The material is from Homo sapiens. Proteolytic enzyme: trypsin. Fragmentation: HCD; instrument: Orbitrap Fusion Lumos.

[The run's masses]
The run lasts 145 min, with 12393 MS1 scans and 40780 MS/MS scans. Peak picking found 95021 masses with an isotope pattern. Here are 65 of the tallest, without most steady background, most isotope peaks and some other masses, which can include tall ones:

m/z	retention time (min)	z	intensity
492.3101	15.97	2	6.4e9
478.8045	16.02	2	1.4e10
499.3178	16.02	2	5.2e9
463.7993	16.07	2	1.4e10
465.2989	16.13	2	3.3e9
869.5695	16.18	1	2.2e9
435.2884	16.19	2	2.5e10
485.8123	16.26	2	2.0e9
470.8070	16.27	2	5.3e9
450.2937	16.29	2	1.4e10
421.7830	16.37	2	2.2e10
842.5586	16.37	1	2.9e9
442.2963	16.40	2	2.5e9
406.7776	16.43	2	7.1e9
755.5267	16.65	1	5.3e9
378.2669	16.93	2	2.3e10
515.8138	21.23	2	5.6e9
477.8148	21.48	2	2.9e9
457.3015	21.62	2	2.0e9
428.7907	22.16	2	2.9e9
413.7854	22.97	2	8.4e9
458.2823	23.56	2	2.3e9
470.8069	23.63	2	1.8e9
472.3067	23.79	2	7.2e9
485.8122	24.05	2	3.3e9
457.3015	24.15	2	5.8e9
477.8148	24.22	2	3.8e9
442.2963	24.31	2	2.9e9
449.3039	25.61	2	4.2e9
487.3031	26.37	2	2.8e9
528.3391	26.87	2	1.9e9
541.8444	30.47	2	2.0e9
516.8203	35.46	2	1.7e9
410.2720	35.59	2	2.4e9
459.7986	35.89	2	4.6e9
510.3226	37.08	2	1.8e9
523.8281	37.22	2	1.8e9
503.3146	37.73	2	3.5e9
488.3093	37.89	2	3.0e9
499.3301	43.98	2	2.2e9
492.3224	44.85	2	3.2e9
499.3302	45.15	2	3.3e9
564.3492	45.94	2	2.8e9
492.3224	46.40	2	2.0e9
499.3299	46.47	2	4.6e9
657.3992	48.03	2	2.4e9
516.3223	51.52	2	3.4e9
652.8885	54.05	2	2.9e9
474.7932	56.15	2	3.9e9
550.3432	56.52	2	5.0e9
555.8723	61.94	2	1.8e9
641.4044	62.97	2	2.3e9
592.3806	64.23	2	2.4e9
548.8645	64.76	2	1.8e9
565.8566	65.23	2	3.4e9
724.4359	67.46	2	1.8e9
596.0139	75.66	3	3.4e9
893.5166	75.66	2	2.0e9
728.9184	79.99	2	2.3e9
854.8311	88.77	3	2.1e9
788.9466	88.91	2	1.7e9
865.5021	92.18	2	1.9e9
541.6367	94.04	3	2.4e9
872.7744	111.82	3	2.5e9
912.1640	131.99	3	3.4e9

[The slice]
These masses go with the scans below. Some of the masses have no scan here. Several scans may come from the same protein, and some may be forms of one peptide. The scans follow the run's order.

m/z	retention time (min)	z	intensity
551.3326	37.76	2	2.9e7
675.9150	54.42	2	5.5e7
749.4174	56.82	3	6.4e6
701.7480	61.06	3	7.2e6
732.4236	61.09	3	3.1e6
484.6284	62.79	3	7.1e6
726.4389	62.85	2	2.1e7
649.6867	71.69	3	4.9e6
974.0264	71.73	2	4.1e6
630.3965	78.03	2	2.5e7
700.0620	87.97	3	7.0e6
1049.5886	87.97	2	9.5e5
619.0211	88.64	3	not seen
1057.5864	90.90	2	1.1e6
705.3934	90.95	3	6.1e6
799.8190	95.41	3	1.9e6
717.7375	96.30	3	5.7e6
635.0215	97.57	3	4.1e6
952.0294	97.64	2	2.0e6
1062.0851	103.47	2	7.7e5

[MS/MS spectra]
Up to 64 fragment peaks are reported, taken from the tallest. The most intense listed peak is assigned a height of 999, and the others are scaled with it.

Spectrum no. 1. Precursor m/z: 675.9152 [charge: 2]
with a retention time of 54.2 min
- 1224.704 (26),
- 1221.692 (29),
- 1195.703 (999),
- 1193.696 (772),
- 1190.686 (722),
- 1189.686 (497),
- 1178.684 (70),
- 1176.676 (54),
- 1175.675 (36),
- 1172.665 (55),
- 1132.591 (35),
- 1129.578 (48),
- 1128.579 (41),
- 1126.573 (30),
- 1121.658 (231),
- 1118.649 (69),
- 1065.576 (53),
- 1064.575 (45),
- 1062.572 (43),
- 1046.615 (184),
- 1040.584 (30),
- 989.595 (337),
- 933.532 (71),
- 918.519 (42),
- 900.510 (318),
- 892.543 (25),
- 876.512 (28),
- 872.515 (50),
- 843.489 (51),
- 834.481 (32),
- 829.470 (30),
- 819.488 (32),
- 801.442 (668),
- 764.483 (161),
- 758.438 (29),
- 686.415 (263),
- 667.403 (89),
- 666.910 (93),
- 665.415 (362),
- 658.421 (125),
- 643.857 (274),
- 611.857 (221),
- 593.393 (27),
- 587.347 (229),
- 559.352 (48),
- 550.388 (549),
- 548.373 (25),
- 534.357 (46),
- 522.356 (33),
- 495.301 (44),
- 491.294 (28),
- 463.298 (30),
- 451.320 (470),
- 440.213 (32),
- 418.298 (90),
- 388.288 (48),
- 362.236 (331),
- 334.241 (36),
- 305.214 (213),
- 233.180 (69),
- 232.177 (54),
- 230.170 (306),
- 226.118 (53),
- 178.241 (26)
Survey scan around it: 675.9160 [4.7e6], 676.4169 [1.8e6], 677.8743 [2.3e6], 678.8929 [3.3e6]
First choice: (+304.21)-GPQVDVK(+304.21), very high, 99%
Ion assignments: 305.214 (whole tag); 334.241 (a1); 362.236 (b1); 440.213 (PQVD internal); 451.320 (y1); 495.301 (y6^2+); 550.388 (y2); 559.352 (a3); 587.347 (b3); 658.421 (a4); 665.415 (y3); 666.910 (precursor-18^2+); 667.403 (precursor-17^2+); 686.415 (b4); 764.483 (y4); 801.442 (b5); 872.515 (a6); 892.543 (y5); 900.510 (b6); 989.595 (y6)

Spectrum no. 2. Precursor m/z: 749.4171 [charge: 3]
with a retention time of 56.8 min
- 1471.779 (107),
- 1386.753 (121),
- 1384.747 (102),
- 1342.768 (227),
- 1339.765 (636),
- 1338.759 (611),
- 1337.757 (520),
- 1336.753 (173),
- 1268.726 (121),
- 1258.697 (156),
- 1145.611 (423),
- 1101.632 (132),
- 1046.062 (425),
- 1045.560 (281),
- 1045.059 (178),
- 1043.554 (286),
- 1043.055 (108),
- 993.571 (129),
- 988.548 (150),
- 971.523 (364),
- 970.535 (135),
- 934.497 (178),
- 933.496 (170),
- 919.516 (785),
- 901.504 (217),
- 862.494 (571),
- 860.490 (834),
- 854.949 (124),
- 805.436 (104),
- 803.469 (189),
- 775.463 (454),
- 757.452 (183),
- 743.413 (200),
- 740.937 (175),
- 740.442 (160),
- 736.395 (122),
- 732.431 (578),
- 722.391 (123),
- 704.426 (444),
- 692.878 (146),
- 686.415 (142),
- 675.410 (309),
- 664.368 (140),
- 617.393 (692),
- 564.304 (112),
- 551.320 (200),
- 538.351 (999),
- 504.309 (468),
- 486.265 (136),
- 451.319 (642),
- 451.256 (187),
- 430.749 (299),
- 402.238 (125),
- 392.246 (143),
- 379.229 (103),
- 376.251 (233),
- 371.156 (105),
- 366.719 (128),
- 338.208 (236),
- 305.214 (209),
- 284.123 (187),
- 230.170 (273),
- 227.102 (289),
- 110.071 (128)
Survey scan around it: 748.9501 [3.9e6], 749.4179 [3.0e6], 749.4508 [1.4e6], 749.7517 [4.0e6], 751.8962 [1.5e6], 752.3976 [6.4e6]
First choice: (+304.21)-AGAISASGPELQGAGHSK(+304.21), very high, 99%
Ion assignments: 110.071 (Imm-H); 227.102 (PE internal); 284.123 (GPE internal); 305.214 (whole tag); 338.208 (y3^2+); 366.719 (y4^2+); 371.156 (SGPE internal); 376.251 (b1); 402.238 (y5^2+); 430.749 (y6^2+); 451.319 (y1); 486.265 (y7-17^2+); 504.309 (b3); 538.351 (y2); 551.320 (y8^2+); 617.393 (b4); 664.368 (y10^2+); 675.410 (y3); 686.415 (b5-18); 692.878 (y11^2+); 704.426 (b5); 732.431 (y4); 736.395 (y12^2+); 743.413 (precursor-18^3+); 757.452 (b6-18); 775.463 (b6); 803.469 (y5); 854.949 (b16^2+); 860.490 (y6); 862.494 (b7); 901.504 (b8-18); 919.516 (b8); 970.535 (y7-18); 971.523 (y7-17); 988.548 (y7); 1101.632 (y8); 1145.611 (b10); 1258.697 (b11); 1384.747 (y11); 1386.753 (b12); 1471.779 (y12)

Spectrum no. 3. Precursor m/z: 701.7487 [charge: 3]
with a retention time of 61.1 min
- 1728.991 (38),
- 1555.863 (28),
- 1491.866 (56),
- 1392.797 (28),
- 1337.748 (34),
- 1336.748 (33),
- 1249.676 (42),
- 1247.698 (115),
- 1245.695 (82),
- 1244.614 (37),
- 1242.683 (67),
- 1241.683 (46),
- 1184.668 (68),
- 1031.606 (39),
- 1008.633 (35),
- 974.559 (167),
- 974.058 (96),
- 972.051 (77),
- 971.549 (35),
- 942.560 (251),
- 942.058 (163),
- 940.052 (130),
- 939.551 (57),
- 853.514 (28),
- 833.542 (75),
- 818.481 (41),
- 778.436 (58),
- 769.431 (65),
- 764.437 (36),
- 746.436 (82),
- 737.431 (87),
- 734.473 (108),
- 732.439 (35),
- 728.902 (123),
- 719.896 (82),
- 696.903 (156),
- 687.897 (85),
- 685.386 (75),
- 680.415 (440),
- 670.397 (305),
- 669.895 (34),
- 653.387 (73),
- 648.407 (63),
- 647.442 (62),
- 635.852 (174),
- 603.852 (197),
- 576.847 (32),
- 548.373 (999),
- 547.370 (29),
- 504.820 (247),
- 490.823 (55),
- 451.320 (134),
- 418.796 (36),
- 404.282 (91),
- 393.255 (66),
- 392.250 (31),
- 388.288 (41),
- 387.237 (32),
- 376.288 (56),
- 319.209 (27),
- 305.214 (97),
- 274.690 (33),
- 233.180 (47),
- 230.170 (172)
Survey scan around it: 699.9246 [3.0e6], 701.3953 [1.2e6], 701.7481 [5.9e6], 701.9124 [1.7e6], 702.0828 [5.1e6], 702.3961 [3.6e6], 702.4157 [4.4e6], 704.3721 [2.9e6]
First choice: (+304.21)-VK(+304.21)GDM(+15.99)DVSVPK(+304.21), very high, 99%
Ion assignments: 274.690 (y2^2+); 305.214 (whole tag); 376.288 (a1); 404.282 (b1); 418.796 (b2^2+); 451.320 (y1); 504.820 (b4^2+); 548.373 (y2); 635.852 (b6^2+); 647.442 (y3); 680.415 (precursor-64^3+); 685.386 (b7^2+); 719.896 (b8-18^2+); 728.902 (b8^2+); 734.473 (y4); 769.431 (b9-18^2+); 778.436 (b9^2+); 833.542 (y5); 1008.633 (b4); 1031.606 (y7-64); 1392.797 (b8-64); 1491.866 (b9-64); 1555.863 (b9)

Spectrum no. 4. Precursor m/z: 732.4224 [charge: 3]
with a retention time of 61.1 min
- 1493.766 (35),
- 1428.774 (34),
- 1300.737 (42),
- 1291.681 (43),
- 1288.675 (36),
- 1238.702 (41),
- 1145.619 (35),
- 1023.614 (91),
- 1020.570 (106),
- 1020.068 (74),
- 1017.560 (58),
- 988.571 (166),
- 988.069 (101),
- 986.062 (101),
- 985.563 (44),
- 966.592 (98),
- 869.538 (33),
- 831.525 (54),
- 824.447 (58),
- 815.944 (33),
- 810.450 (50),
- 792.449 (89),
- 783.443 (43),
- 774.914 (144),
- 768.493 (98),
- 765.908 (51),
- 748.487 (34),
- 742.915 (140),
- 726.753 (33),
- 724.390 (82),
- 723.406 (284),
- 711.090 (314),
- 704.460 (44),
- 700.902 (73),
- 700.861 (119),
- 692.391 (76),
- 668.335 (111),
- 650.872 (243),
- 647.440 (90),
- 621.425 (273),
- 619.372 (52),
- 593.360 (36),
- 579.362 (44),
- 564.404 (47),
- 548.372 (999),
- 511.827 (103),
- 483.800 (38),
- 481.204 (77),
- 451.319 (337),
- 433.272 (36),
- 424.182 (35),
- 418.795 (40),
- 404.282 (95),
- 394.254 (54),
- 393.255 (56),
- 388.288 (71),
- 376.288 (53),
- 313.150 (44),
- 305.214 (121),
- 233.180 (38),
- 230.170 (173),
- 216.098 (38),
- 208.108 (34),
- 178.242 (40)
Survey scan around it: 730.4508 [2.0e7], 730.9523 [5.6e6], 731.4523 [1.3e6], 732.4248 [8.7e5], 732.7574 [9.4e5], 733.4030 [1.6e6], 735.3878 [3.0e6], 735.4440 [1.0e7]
First choice: (+304.21)-VK(+304.21)GEYDM(+15.99)TVPK(+304.21), very high, 99%
Ion assignments: 305.214 (whole tag); 376.288 (a1); 404.282 (b1); 418.795 (b2^2+); 451.319 (y1); 511.827 (b4^2+); 548.372 (y2); 593.360 (b5^2+); 619.372 (K(+304.21)GE internal); 647.440 (y3); 650.872 (b6^2+); 711.090 (precursor-64^3+); 724.390 (b7^2+); 726.753 (precursor-17^3+); 748.487 (y4); 765.908 (b8-18^2+); 774.914 (b8^2+); 824.447 (b9^2+); 831.525 (y5-64); 1300.737 (b6)

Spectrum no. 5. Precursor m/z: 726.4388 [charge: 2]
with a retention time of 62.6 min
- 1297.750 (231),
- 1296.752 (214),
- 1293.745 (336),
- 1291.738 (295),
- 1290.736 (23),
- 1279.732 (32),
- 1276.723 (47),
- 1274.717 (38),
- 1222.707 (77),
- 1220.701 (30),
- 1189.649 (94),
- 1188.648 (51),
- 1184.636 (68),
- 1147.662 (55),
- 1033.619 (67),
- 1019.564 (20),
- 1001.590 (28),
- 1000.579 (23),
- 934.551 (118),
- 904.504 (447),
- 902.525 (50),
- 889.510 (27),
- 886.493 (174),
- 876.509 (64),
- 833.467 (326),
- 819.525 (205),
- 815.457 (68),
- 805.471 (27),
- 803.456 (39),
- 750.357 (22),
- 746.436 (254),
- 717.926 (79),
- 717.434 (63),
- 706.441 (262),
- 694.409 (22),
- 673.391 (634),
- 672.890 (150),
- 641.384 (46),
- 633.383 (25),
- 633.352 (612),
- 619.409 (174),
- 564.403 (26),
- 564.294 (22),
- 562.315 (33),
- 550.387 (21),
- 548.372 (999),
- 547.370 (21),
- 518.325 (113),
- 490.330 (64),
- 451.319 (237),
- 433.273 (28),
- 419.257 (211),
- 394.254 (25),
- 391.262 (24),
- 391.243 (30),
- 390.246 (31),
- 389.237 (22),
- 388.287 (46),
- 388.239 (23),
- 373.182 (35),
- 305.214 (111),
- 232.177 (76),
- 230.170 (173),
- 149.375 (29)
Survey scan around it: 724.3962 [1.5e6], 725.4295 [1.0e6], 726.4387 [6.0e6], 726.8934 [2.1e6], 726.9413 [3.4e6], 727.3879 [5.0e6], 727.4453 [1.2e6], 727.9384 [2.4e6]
First choice: (+304.21)-NVDISAPK(+304.21), very high, 99%
Ion assignments: 305.214 (whole tag); 391.262 (a1); 419.257 (b1); 451.319 (y1); 490.330 (a2); 518.325 (b2); 548.372 (y2); 619.409 (y3); 633.352 (b3); 706.441 (y4); 717.434 (precursor-18^2+); 717.926 (precursor-17^2+); 746.436 (b4); 805.471 (a5); 815.457 (b5-18); 819.525 (y5); 833.467 (b5); 876.509 (a6); 886.493 (b6-18); 904.504 (b6); 934.551 (y6); 1033.619 (y7)

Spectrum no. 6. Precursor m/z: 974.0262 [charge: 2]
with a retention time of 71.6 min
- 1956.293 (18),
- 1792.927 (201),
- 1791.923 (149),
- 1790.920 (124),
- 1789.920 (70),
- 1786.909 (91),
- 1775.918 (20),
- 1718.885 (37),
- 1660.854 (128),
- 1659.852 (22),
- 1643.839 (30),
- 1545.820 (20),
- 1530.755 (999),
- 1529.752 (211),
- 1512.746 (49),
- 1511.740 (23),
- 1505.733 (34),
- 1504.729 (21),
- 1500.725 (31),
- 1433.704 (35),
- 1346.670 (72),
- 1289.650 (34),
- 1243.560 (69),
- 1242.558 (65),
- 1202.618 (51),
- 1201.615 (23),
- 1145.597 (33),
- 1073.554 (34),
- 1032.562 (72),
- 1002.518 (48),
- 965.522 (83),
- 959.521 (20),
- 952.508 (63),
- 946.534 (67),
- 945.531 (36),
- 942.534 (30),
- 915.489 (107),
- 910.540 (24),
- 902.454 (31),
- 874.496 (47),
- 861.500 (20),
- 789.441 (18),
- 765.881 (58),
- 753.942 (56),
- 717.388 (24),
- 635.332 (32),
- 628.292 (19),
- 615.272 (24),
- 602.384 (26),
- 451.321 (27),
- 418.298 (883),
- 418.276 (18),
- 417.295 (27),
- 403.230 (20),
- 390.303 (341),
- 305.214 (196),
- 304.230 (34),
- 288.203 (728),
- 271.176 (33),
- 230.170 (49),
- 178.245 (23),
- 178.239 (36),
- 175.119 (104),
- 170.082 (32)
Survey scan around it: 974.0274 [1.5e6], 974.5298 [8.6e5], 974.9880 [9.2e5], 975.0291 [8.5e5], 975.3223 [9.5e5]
First choice: (+304.21)-LPSGSGAASPTGSAVDIR, very high, 99%
Ion assignments: 175.119 (y1); 271.176 (y2-17); 288.203 (y2); 305.214 (whole tag); 390.303 (a1); 403.230 (y3); 418.298 (b1); 602.384 (b3); 717.388 (y7); 874.496 (b7); 915.489 (y9); 945.531 (b8); 1002.518 (y10); 1032.562 (b9); 1073.554 (y11); 1201.615 (y13); 1511.740 (y17-18); 1529.752 (y17); 1659.852 (b16)

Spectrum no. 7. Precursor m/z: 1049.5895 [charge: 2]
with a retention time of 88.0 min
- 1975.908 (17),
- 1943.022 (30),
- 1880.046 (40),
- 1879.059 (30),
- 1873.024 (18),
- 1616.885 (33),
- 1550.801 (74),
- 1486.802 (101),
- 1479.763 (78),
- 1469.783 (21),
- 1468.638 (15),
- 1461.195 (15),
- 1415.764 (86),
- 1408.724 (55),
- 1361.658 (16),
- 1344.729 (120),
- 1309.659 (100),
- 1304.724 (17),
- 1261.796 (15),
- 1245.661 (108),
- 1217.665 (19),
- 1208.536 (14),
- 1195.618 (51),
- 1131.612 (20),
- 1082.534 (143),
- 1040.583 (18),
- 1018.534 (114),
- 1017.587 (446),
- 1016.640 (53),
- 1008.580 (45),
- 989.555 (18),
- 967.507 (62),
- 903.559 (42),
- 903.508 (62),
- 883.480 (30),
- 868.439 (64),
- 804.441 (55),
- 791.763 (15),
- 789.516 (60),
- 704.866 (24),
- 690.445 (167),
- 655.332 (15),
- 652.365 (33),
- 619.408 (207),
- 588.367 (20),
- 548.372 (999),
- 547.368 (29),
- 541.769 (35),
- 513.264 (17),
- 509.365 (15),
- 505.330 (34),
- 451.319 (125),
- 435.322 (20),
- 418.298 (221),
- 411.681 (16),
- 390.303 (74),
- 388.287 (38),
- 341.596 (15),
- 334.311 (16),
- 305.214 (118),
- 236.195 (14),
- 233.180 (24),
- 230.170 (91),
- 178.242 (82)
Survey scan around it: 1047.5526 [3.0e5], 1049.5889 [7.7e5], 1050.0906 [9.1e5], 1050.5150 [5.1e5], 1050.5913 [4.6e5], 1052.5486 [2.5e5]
First choice: (+304.21)-ISM(+15.99)SEVDLNVAAPK(+304.21), very high, 99%
Ion assignments: 305.214 (whole tag); 390.303 (a1); 418.298 (b1); 451.319 (y1); 505.330 (b2); 548.372 (y2); 588.367 (b3-64); 619.408 (y3); 652.365 (b3); 690.445 (y4); 789.516 (y5); 804.441 (b5-64); 868.439 (b5); 903.508 (b6-64); 903.559 (y6); 967.507 (b6); 1016.640 (y7); 1017.587 (precursor-64^2+); 1018.534 (b7-64); 1040.583 (precursor-18^2+); 1082.534 (b7); 1131.612 (b8-64); 1195.618 (b8); 1245.661 (b9-64); 1309.659 (b9); 1344.729 (b10-64); 1408.724 (b10); 1415.764 (b11-64); 1479.763 (b11); 1486.802 (b12-64); 1550.801 (b12); 1616.885 (y13-64)

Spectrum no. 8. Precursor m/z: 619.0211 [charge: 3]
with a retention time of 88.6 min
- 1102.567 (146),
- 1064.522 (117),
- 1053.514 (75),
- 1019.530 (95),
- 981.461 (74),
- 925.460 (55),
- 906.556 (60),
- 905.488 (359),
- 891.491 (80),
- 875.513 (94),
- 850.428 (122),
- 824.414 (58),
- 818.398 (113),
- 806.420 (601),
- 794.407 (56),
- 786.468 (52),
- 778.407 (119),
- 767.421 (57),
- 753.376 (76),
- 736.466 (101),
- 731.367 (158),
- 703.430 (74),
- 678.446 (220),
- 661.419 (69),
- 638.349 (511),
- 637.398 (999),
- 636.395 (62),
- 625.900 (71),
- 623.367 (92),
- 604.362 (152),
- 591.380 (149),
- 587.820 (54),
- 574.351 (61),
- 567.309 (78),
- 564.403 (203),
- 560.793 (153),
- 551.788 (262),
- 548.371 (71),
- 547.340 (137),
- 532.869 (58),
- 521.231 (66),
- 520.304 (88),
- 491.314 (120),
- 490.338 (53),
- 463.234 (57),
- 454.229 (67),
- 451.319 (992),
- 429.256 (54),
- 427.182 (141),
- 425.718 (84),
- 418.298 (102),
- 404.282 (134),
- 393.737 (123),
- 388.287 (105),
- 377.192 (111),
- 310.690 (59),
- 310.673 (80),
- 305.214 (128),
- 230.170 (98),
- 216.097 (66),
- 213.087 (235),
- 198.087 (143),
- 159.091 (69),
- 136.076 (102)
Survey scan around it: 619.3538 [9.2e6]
First choice: (+304.21)-VSM(+15.99)PDVDLNLK(+304.21), very high, 99%
Ion assignments: 305.214 (whole tag); 404.282 (b1); 427.182 (PDVD internal); 451.319 (y1); 491.314 (b2); 564.403 (y2); 574.351 (b3-64); 638.349 (b3); 661.419 (y3-17); 678.446 (y3); 850.428 (b5); 906.556 (y5); 1064.522 (b7)

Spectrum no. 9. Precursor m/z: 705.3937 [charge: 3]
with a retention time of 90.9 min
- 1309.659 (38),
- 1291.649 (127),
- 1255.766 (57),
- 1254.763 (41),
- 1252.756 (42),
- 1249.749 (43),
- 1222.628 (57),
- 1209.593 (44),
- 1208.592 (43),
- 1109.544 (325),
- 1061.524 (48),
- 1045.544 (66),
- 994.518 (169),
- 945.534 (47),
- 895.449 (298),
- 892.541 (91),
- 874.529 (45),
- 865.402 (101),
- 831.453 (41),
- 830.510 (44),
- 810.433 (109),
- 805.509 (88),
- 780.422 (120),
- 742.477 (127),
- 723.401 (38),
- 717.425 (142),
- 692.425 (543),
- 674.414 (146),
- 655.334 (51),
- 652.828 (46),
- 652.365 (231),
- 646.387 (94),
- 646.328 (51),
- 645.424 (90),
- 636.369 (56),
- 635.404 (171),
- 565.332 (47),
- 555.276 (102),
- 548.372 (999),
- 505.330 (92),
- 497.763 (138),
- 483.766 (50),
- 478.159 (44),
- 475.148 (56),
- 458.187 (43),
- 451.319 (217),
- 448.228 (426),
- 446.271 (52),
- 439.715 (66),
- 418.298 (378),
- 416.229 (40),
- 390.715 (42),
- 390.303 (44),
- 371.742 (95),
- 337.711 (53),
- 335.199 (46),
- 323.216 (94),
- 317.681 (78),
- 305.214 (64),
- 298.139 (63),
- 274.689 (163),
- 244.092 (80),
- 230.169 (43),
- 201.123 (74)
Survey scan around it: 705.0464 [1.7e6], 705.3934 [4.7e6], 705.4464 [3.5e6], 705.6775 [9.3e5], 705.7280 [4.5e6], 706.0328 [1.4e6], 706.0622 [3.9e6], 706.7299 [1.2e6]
First choice: (+304.21)-ISM(+15.99)QDVDLSLGSPK(+304.21), very high, 99%
Ion assignments: 201.123 (LS internal); 244.092 (QD internal); 274.689 (y2^2+); 305.214 (whole tag); 337.711 (y4-18^2+); 390.303 (a1); 418.298 (b1); 451.319 (y1); 458.187 (QDVD internal); 478.159 (SM(+15.99)QD internal); 505.330 (b2); 548.372 (y2); 635.404 (y3); 652.365 (b3); 674.414 (y4-18); 692.425 (y4); 780.422 (b4); 805.509 (y5); 831.453 (b5-64); 874.529 (y6-18); 892.541 (y6); 895.449 (b5); 994.518 (b6); 1045.544 (b7-64); 1109.544 (b7); 1222.628 (b8); 1291.649 (b9-18); 1309.659 (b9)

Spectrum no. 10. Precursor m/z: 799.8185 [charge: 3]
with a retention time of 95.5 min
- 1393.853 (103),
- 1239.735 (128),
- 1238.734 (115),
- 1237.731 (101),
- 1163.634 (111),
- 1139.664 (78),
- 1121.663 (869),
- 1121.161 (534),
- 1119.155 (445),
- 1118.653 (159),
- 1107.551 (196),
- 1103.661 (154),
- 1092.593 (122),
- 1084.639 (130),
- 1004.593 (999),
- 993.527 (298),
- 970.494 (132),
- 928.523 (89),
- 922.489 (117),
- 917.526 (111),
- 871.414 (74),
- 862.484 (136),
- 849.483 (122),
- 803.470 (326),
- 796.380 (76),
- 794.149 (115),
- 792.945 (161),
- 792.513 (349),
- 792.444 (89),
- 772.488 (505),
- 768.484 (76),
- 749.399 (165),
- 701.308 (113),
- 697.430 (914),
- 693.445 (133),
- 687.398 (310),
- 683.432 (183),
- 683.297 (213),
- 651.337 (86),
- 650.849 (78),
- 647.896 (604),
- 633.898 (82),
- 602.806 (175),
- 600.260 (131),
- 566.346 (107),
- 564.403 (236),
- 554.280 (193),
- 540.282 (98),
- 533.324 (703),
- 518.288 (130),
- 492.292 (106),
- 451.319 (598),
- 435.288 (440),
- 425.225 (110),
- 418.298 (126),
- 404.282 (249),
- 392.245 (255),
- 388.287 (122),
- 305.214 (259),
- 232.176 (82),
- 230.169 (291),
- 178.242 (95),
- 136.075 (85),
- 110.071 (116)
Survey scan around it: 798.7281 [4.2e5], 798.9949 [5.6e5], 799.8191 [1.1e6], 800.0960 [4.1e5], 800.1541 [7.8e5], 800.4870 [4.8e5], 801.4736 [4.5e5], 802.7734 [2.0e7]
First choice: (+304.21)-VESEIK(+304.21)VPDVELK(+304.21), very high, 99%
Ion assignments: 305.214 (whole tag); 404.282 (b1); 451.319 (y1); 533.324 (b2); 554.280 (PDVEL internal); 564.403 (y2); 647.896 (b6^2+); 693.445 (y3); 697.430 (b7^2+); 749.399 (b4); 768.484 (y8^2+); 792.513 (y4); 794.149 (precursor-17^3+); 803.470 (b9^2+); 862.484 (b5); 917.526 (b11^2+); 1004.593 (y6); 1103.661 (y7); 1393.853 (b7)

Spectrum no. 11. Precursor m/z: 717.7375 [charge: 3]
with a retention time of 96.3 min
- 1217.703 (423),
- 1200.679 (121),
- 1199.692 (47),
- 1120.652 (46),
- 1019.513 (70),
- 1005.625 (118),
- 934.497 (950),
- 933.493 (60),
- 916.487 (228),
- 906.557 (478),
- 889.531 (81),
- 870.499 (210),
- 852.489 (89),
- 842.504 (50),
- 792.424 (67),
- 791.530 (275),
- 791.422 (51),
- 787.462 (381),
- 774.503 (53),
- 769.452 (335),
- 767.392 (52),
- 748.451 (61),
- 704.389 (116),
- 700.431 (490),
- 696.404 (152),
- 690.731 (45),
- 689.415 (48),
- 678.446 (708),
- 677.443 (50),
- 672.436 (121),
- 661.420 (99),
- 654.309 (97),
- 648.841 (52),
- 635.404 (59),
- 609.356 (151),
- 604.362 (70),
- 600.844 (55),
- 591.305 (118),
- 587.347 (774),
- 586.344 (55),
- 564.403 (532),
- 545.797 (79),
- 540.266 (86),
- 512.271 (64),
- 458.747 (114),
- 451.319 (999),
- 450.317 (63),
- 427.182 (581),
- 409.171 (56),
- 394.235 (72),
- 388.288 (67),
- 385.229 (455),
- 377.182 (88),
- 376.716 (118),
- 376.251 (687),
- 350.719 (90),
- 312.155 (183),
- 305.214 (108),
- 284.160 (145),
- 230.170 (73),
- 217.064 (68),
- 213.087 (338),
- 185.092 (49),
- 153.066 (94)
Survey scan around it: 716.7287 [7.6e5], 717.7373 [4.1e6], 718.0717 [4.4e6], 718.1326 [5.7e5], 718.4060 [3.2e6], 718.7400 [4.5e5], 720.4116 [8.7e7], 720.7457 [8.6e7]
First choice: (+304.21)-APNISM(+15.99)PDVDLNLK(+304.21), very high, 99%
Ion assignments: 185.092 (PD-28 internal); 213.087 (PD internal); 305.214 (whole tag); 312.155 (PDV internal); 376.251 (b1); 427.182 (PDVD internal); 451.319 (y1); 540.266 (PDVDL internal); 564.403 (y2); 587.347 (b3); 600.844 (y8-17^2+); 609.356 (y8^2+); 654.309 (PDVDLN internal); 661.420 (y3-17); 672.436 (a4); 678.446 (y3); 696.404 (precursor-64^3+); 700.431 (b4); 769.452 (b5-18); 774.503 (y4-17); 787.462 (b5); 791.530 (y4); 870.499 (b6-64); 889.531 (y5-17); 906.557 (y5); 916.487 (b6-18); 934.497 (b6); 1005.625 (y6); 1120.652 (y7); 1199.692 (y8-18); 1200.679 (y8-17); 1217.703 (y8)

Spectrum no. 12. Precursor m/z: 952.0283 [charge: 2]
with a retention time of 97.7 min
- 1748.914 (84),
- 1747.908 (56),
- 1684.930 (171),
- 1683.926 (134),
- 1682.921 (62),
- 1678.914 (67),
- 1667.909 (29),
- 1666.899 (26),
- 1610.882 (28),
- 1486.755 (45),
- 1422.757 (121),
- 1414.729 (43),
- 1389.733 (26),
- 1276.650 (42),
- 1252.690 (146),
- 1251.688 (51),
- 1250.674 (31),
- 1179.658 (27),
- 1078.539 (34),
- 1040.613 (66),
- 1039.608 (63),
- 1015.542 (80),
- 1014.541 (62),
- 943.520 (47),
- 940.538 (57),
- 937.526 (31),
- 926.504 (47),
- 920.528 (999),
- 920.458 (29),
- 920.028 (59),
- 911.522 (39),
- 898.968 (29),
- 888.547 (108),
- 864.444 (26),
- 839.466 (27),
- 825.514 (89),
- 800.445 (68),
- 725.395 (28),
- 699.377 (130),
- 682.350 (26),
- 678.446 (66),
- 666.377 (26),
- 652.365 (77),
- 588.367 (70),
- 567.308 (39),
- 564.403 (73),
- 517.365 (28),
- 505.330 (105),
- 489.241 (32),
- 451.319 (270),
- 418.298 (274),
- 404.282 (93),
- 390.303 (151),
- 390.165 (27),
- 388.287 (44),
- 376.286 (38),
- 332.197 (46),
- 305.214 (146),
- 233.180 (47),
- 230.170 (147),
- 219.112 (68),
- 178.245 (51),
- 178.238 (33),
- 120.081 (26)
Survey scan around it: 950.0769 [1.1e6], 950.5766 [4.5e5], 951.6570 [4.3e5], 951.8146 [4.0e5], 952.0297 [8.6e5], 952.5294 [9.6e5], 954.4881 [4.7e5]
First choice: (+304.21)-ISM(+15.99)PDVDFNLK(+304.21), very high, 99%
Ion assignments: 120.081 (Imm-F); 305.214 (whole tag); 390.303 (a1); 418.298 (b1); 451.319 (y1); 505.330 (b2); 564.403 (y2); 588.367 (b3-64); 652.365 (b3); 678.446 (y3); 800.445 (b5-64); 825.514 (y4); 864.444 (b5); 920.028 (precursor-64^2+); 940.538 (y5); 943.520 (precursor-17^2+); 1014.541 (b7-64); 1039.608 (y6); 1040.613 (y6 iso1); 1078.539 (b7); 1251.688 (y8)

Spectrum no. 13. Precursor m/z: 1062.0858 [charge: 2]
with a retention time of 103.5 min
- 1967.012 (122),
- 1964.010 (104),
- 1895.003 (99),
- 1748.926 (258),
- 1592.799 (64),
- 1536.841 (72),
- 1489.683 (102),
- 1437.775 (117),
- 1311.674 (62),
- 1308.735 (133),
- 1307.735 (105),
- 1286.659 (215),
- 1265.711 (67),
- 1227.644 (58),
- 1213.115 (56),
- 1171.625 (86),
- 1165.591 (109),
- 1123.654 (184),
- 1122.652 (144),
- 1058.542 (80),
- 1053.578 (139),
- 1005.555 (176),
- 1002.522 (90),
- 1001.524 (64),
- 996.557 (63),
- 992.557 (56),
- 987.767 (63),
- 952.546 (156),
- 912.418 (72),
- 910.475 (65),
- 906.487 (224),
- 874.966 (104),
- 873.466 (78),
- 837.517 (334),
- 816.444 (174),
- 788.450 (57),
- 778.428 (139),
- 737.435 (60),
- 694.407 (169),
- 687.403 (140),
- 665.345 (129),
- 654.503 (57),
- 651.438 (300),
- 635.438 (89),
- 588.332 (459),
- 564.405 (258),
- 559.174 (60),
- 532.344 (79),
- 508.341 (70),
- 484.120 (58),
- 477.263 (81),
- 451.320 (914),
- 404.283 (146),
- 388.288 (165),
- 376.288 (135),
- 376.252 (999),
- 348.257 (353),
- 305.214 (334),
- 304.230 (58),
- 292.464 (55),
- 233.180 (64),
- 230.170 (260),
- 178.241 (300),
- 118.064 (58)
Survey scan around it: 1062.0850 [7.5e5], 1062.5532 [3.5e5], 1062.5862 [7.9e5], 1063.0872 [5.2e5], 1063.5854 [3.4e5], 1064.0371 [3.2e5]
First choice: (+304.21)-APDVEGQGLDWSLK(+304.21), very high, 99%
Ion assignments: 305.214 (whole tag); 348.257 (a1); 376.252 (b1); 451.320 (y1); 564.405 (y2); 588.332 (b3); 651.438 (y3); 687.403 (b4); 788.450 (a5); 816.444 (b5); 837.517 (y4); 873.466 (b6); 952.546 (y5); 1001.524 (b7); 1053.578 (precursor-17^2+); 1058.542 (b8); 1122.652 (y7); 1123.654 (y7 iso1); 1171.625 (b9); 1286.659 (b10); 1307.735 (y9); 1308.735 (y9 iso1)

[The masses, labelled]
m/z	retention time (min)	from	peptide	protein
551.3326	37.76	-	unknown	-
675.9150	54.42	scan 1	(+304.21)-GPQVDVK(+304.21)	AHNAK (or a close relative)
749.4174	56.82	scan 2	(+304.21)-AGAISASGPELQGAGHSK(+304.21)	AHNAK
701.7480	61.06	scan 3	(+304.21)-VK(+304.21)GDM(+15.99)DVSVPK(+304.21)	AHNAK
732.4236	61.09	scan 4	(+304.21)-VK(+304.21)GEYDM(+15.99)TVPK(+304.21)	AHNAK
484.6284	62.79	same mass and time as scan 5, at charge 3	(+304.21)-NVDISAPK(+304.21)	AHNAK
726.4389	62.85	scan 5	(+304.21)-NVDISAPK(+304.21)	AHNAK
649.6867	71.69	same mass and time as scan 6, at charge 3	(+304.21)-LPSGSGAASPTGSAVDIR	AHNAK
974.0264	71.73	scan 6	(+304.21)-LPSGSGAASPTGSAVDIR	AHNAK
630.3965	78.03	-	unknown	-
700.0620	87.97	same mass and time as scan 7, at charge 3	(+304.21)-ISM(+15.99)SEVDLNVAAPK(+304.21)	AHNAK
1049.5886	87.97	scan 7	(+304.21)-ISM(+15.99)SEVDLNVAAPK(+304.21)	AHNAK
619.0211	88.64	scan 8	(+304.21)-VSM(+15.99)PDVDLNLK(+304.21)	AHNAK
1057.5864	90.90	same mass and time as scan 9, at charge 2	(+304.21)-ISM(+15.99)QDVDLSLGSPK(+304.21)	AHNAK
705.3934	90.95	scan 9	(+304.21)-ISM(+15.99)QDVDLSLGSPK(+304.21)	AHNAK
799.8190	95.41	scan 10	(+304.21)-VESEIK(+304.21)VPDVELK(+304.21)	AHNAK
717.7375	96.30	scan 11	(+304.21)-APNISM(+15.99)PDVDLNLK(+304.21)	AHNAK
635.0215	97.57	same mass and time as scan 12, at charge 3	(+304.21)-ISM(+15.99)PDVDFNLK(+304.21)	AHNAK
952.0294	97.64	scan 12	(+304.21)-ISM(+15.99)PDVDFNLK(+304.21)	AHNAK
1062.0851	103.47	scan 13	(+304.21)-APDVEGQGLDWSLK(+304.21)	AHNAK

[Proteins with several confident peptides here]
- Scans 1, 2, 3, 4, 5, 6, 7, 8, 9, 10, 11, 12 and 13: 13 peptides of Neuroblast differentiation-associated protein AHNAK (AHNAK, Q09666). These scans cover residues 208-243, 500-513, 569-582, 843-855, 960-970, 1026-1033, 1112-1125, 1667-1677, 1781-1791, 1812-1818, 2312-2322 and 2450-2463 of its 5890 residues. 1 of the peptides could also come from a close relative.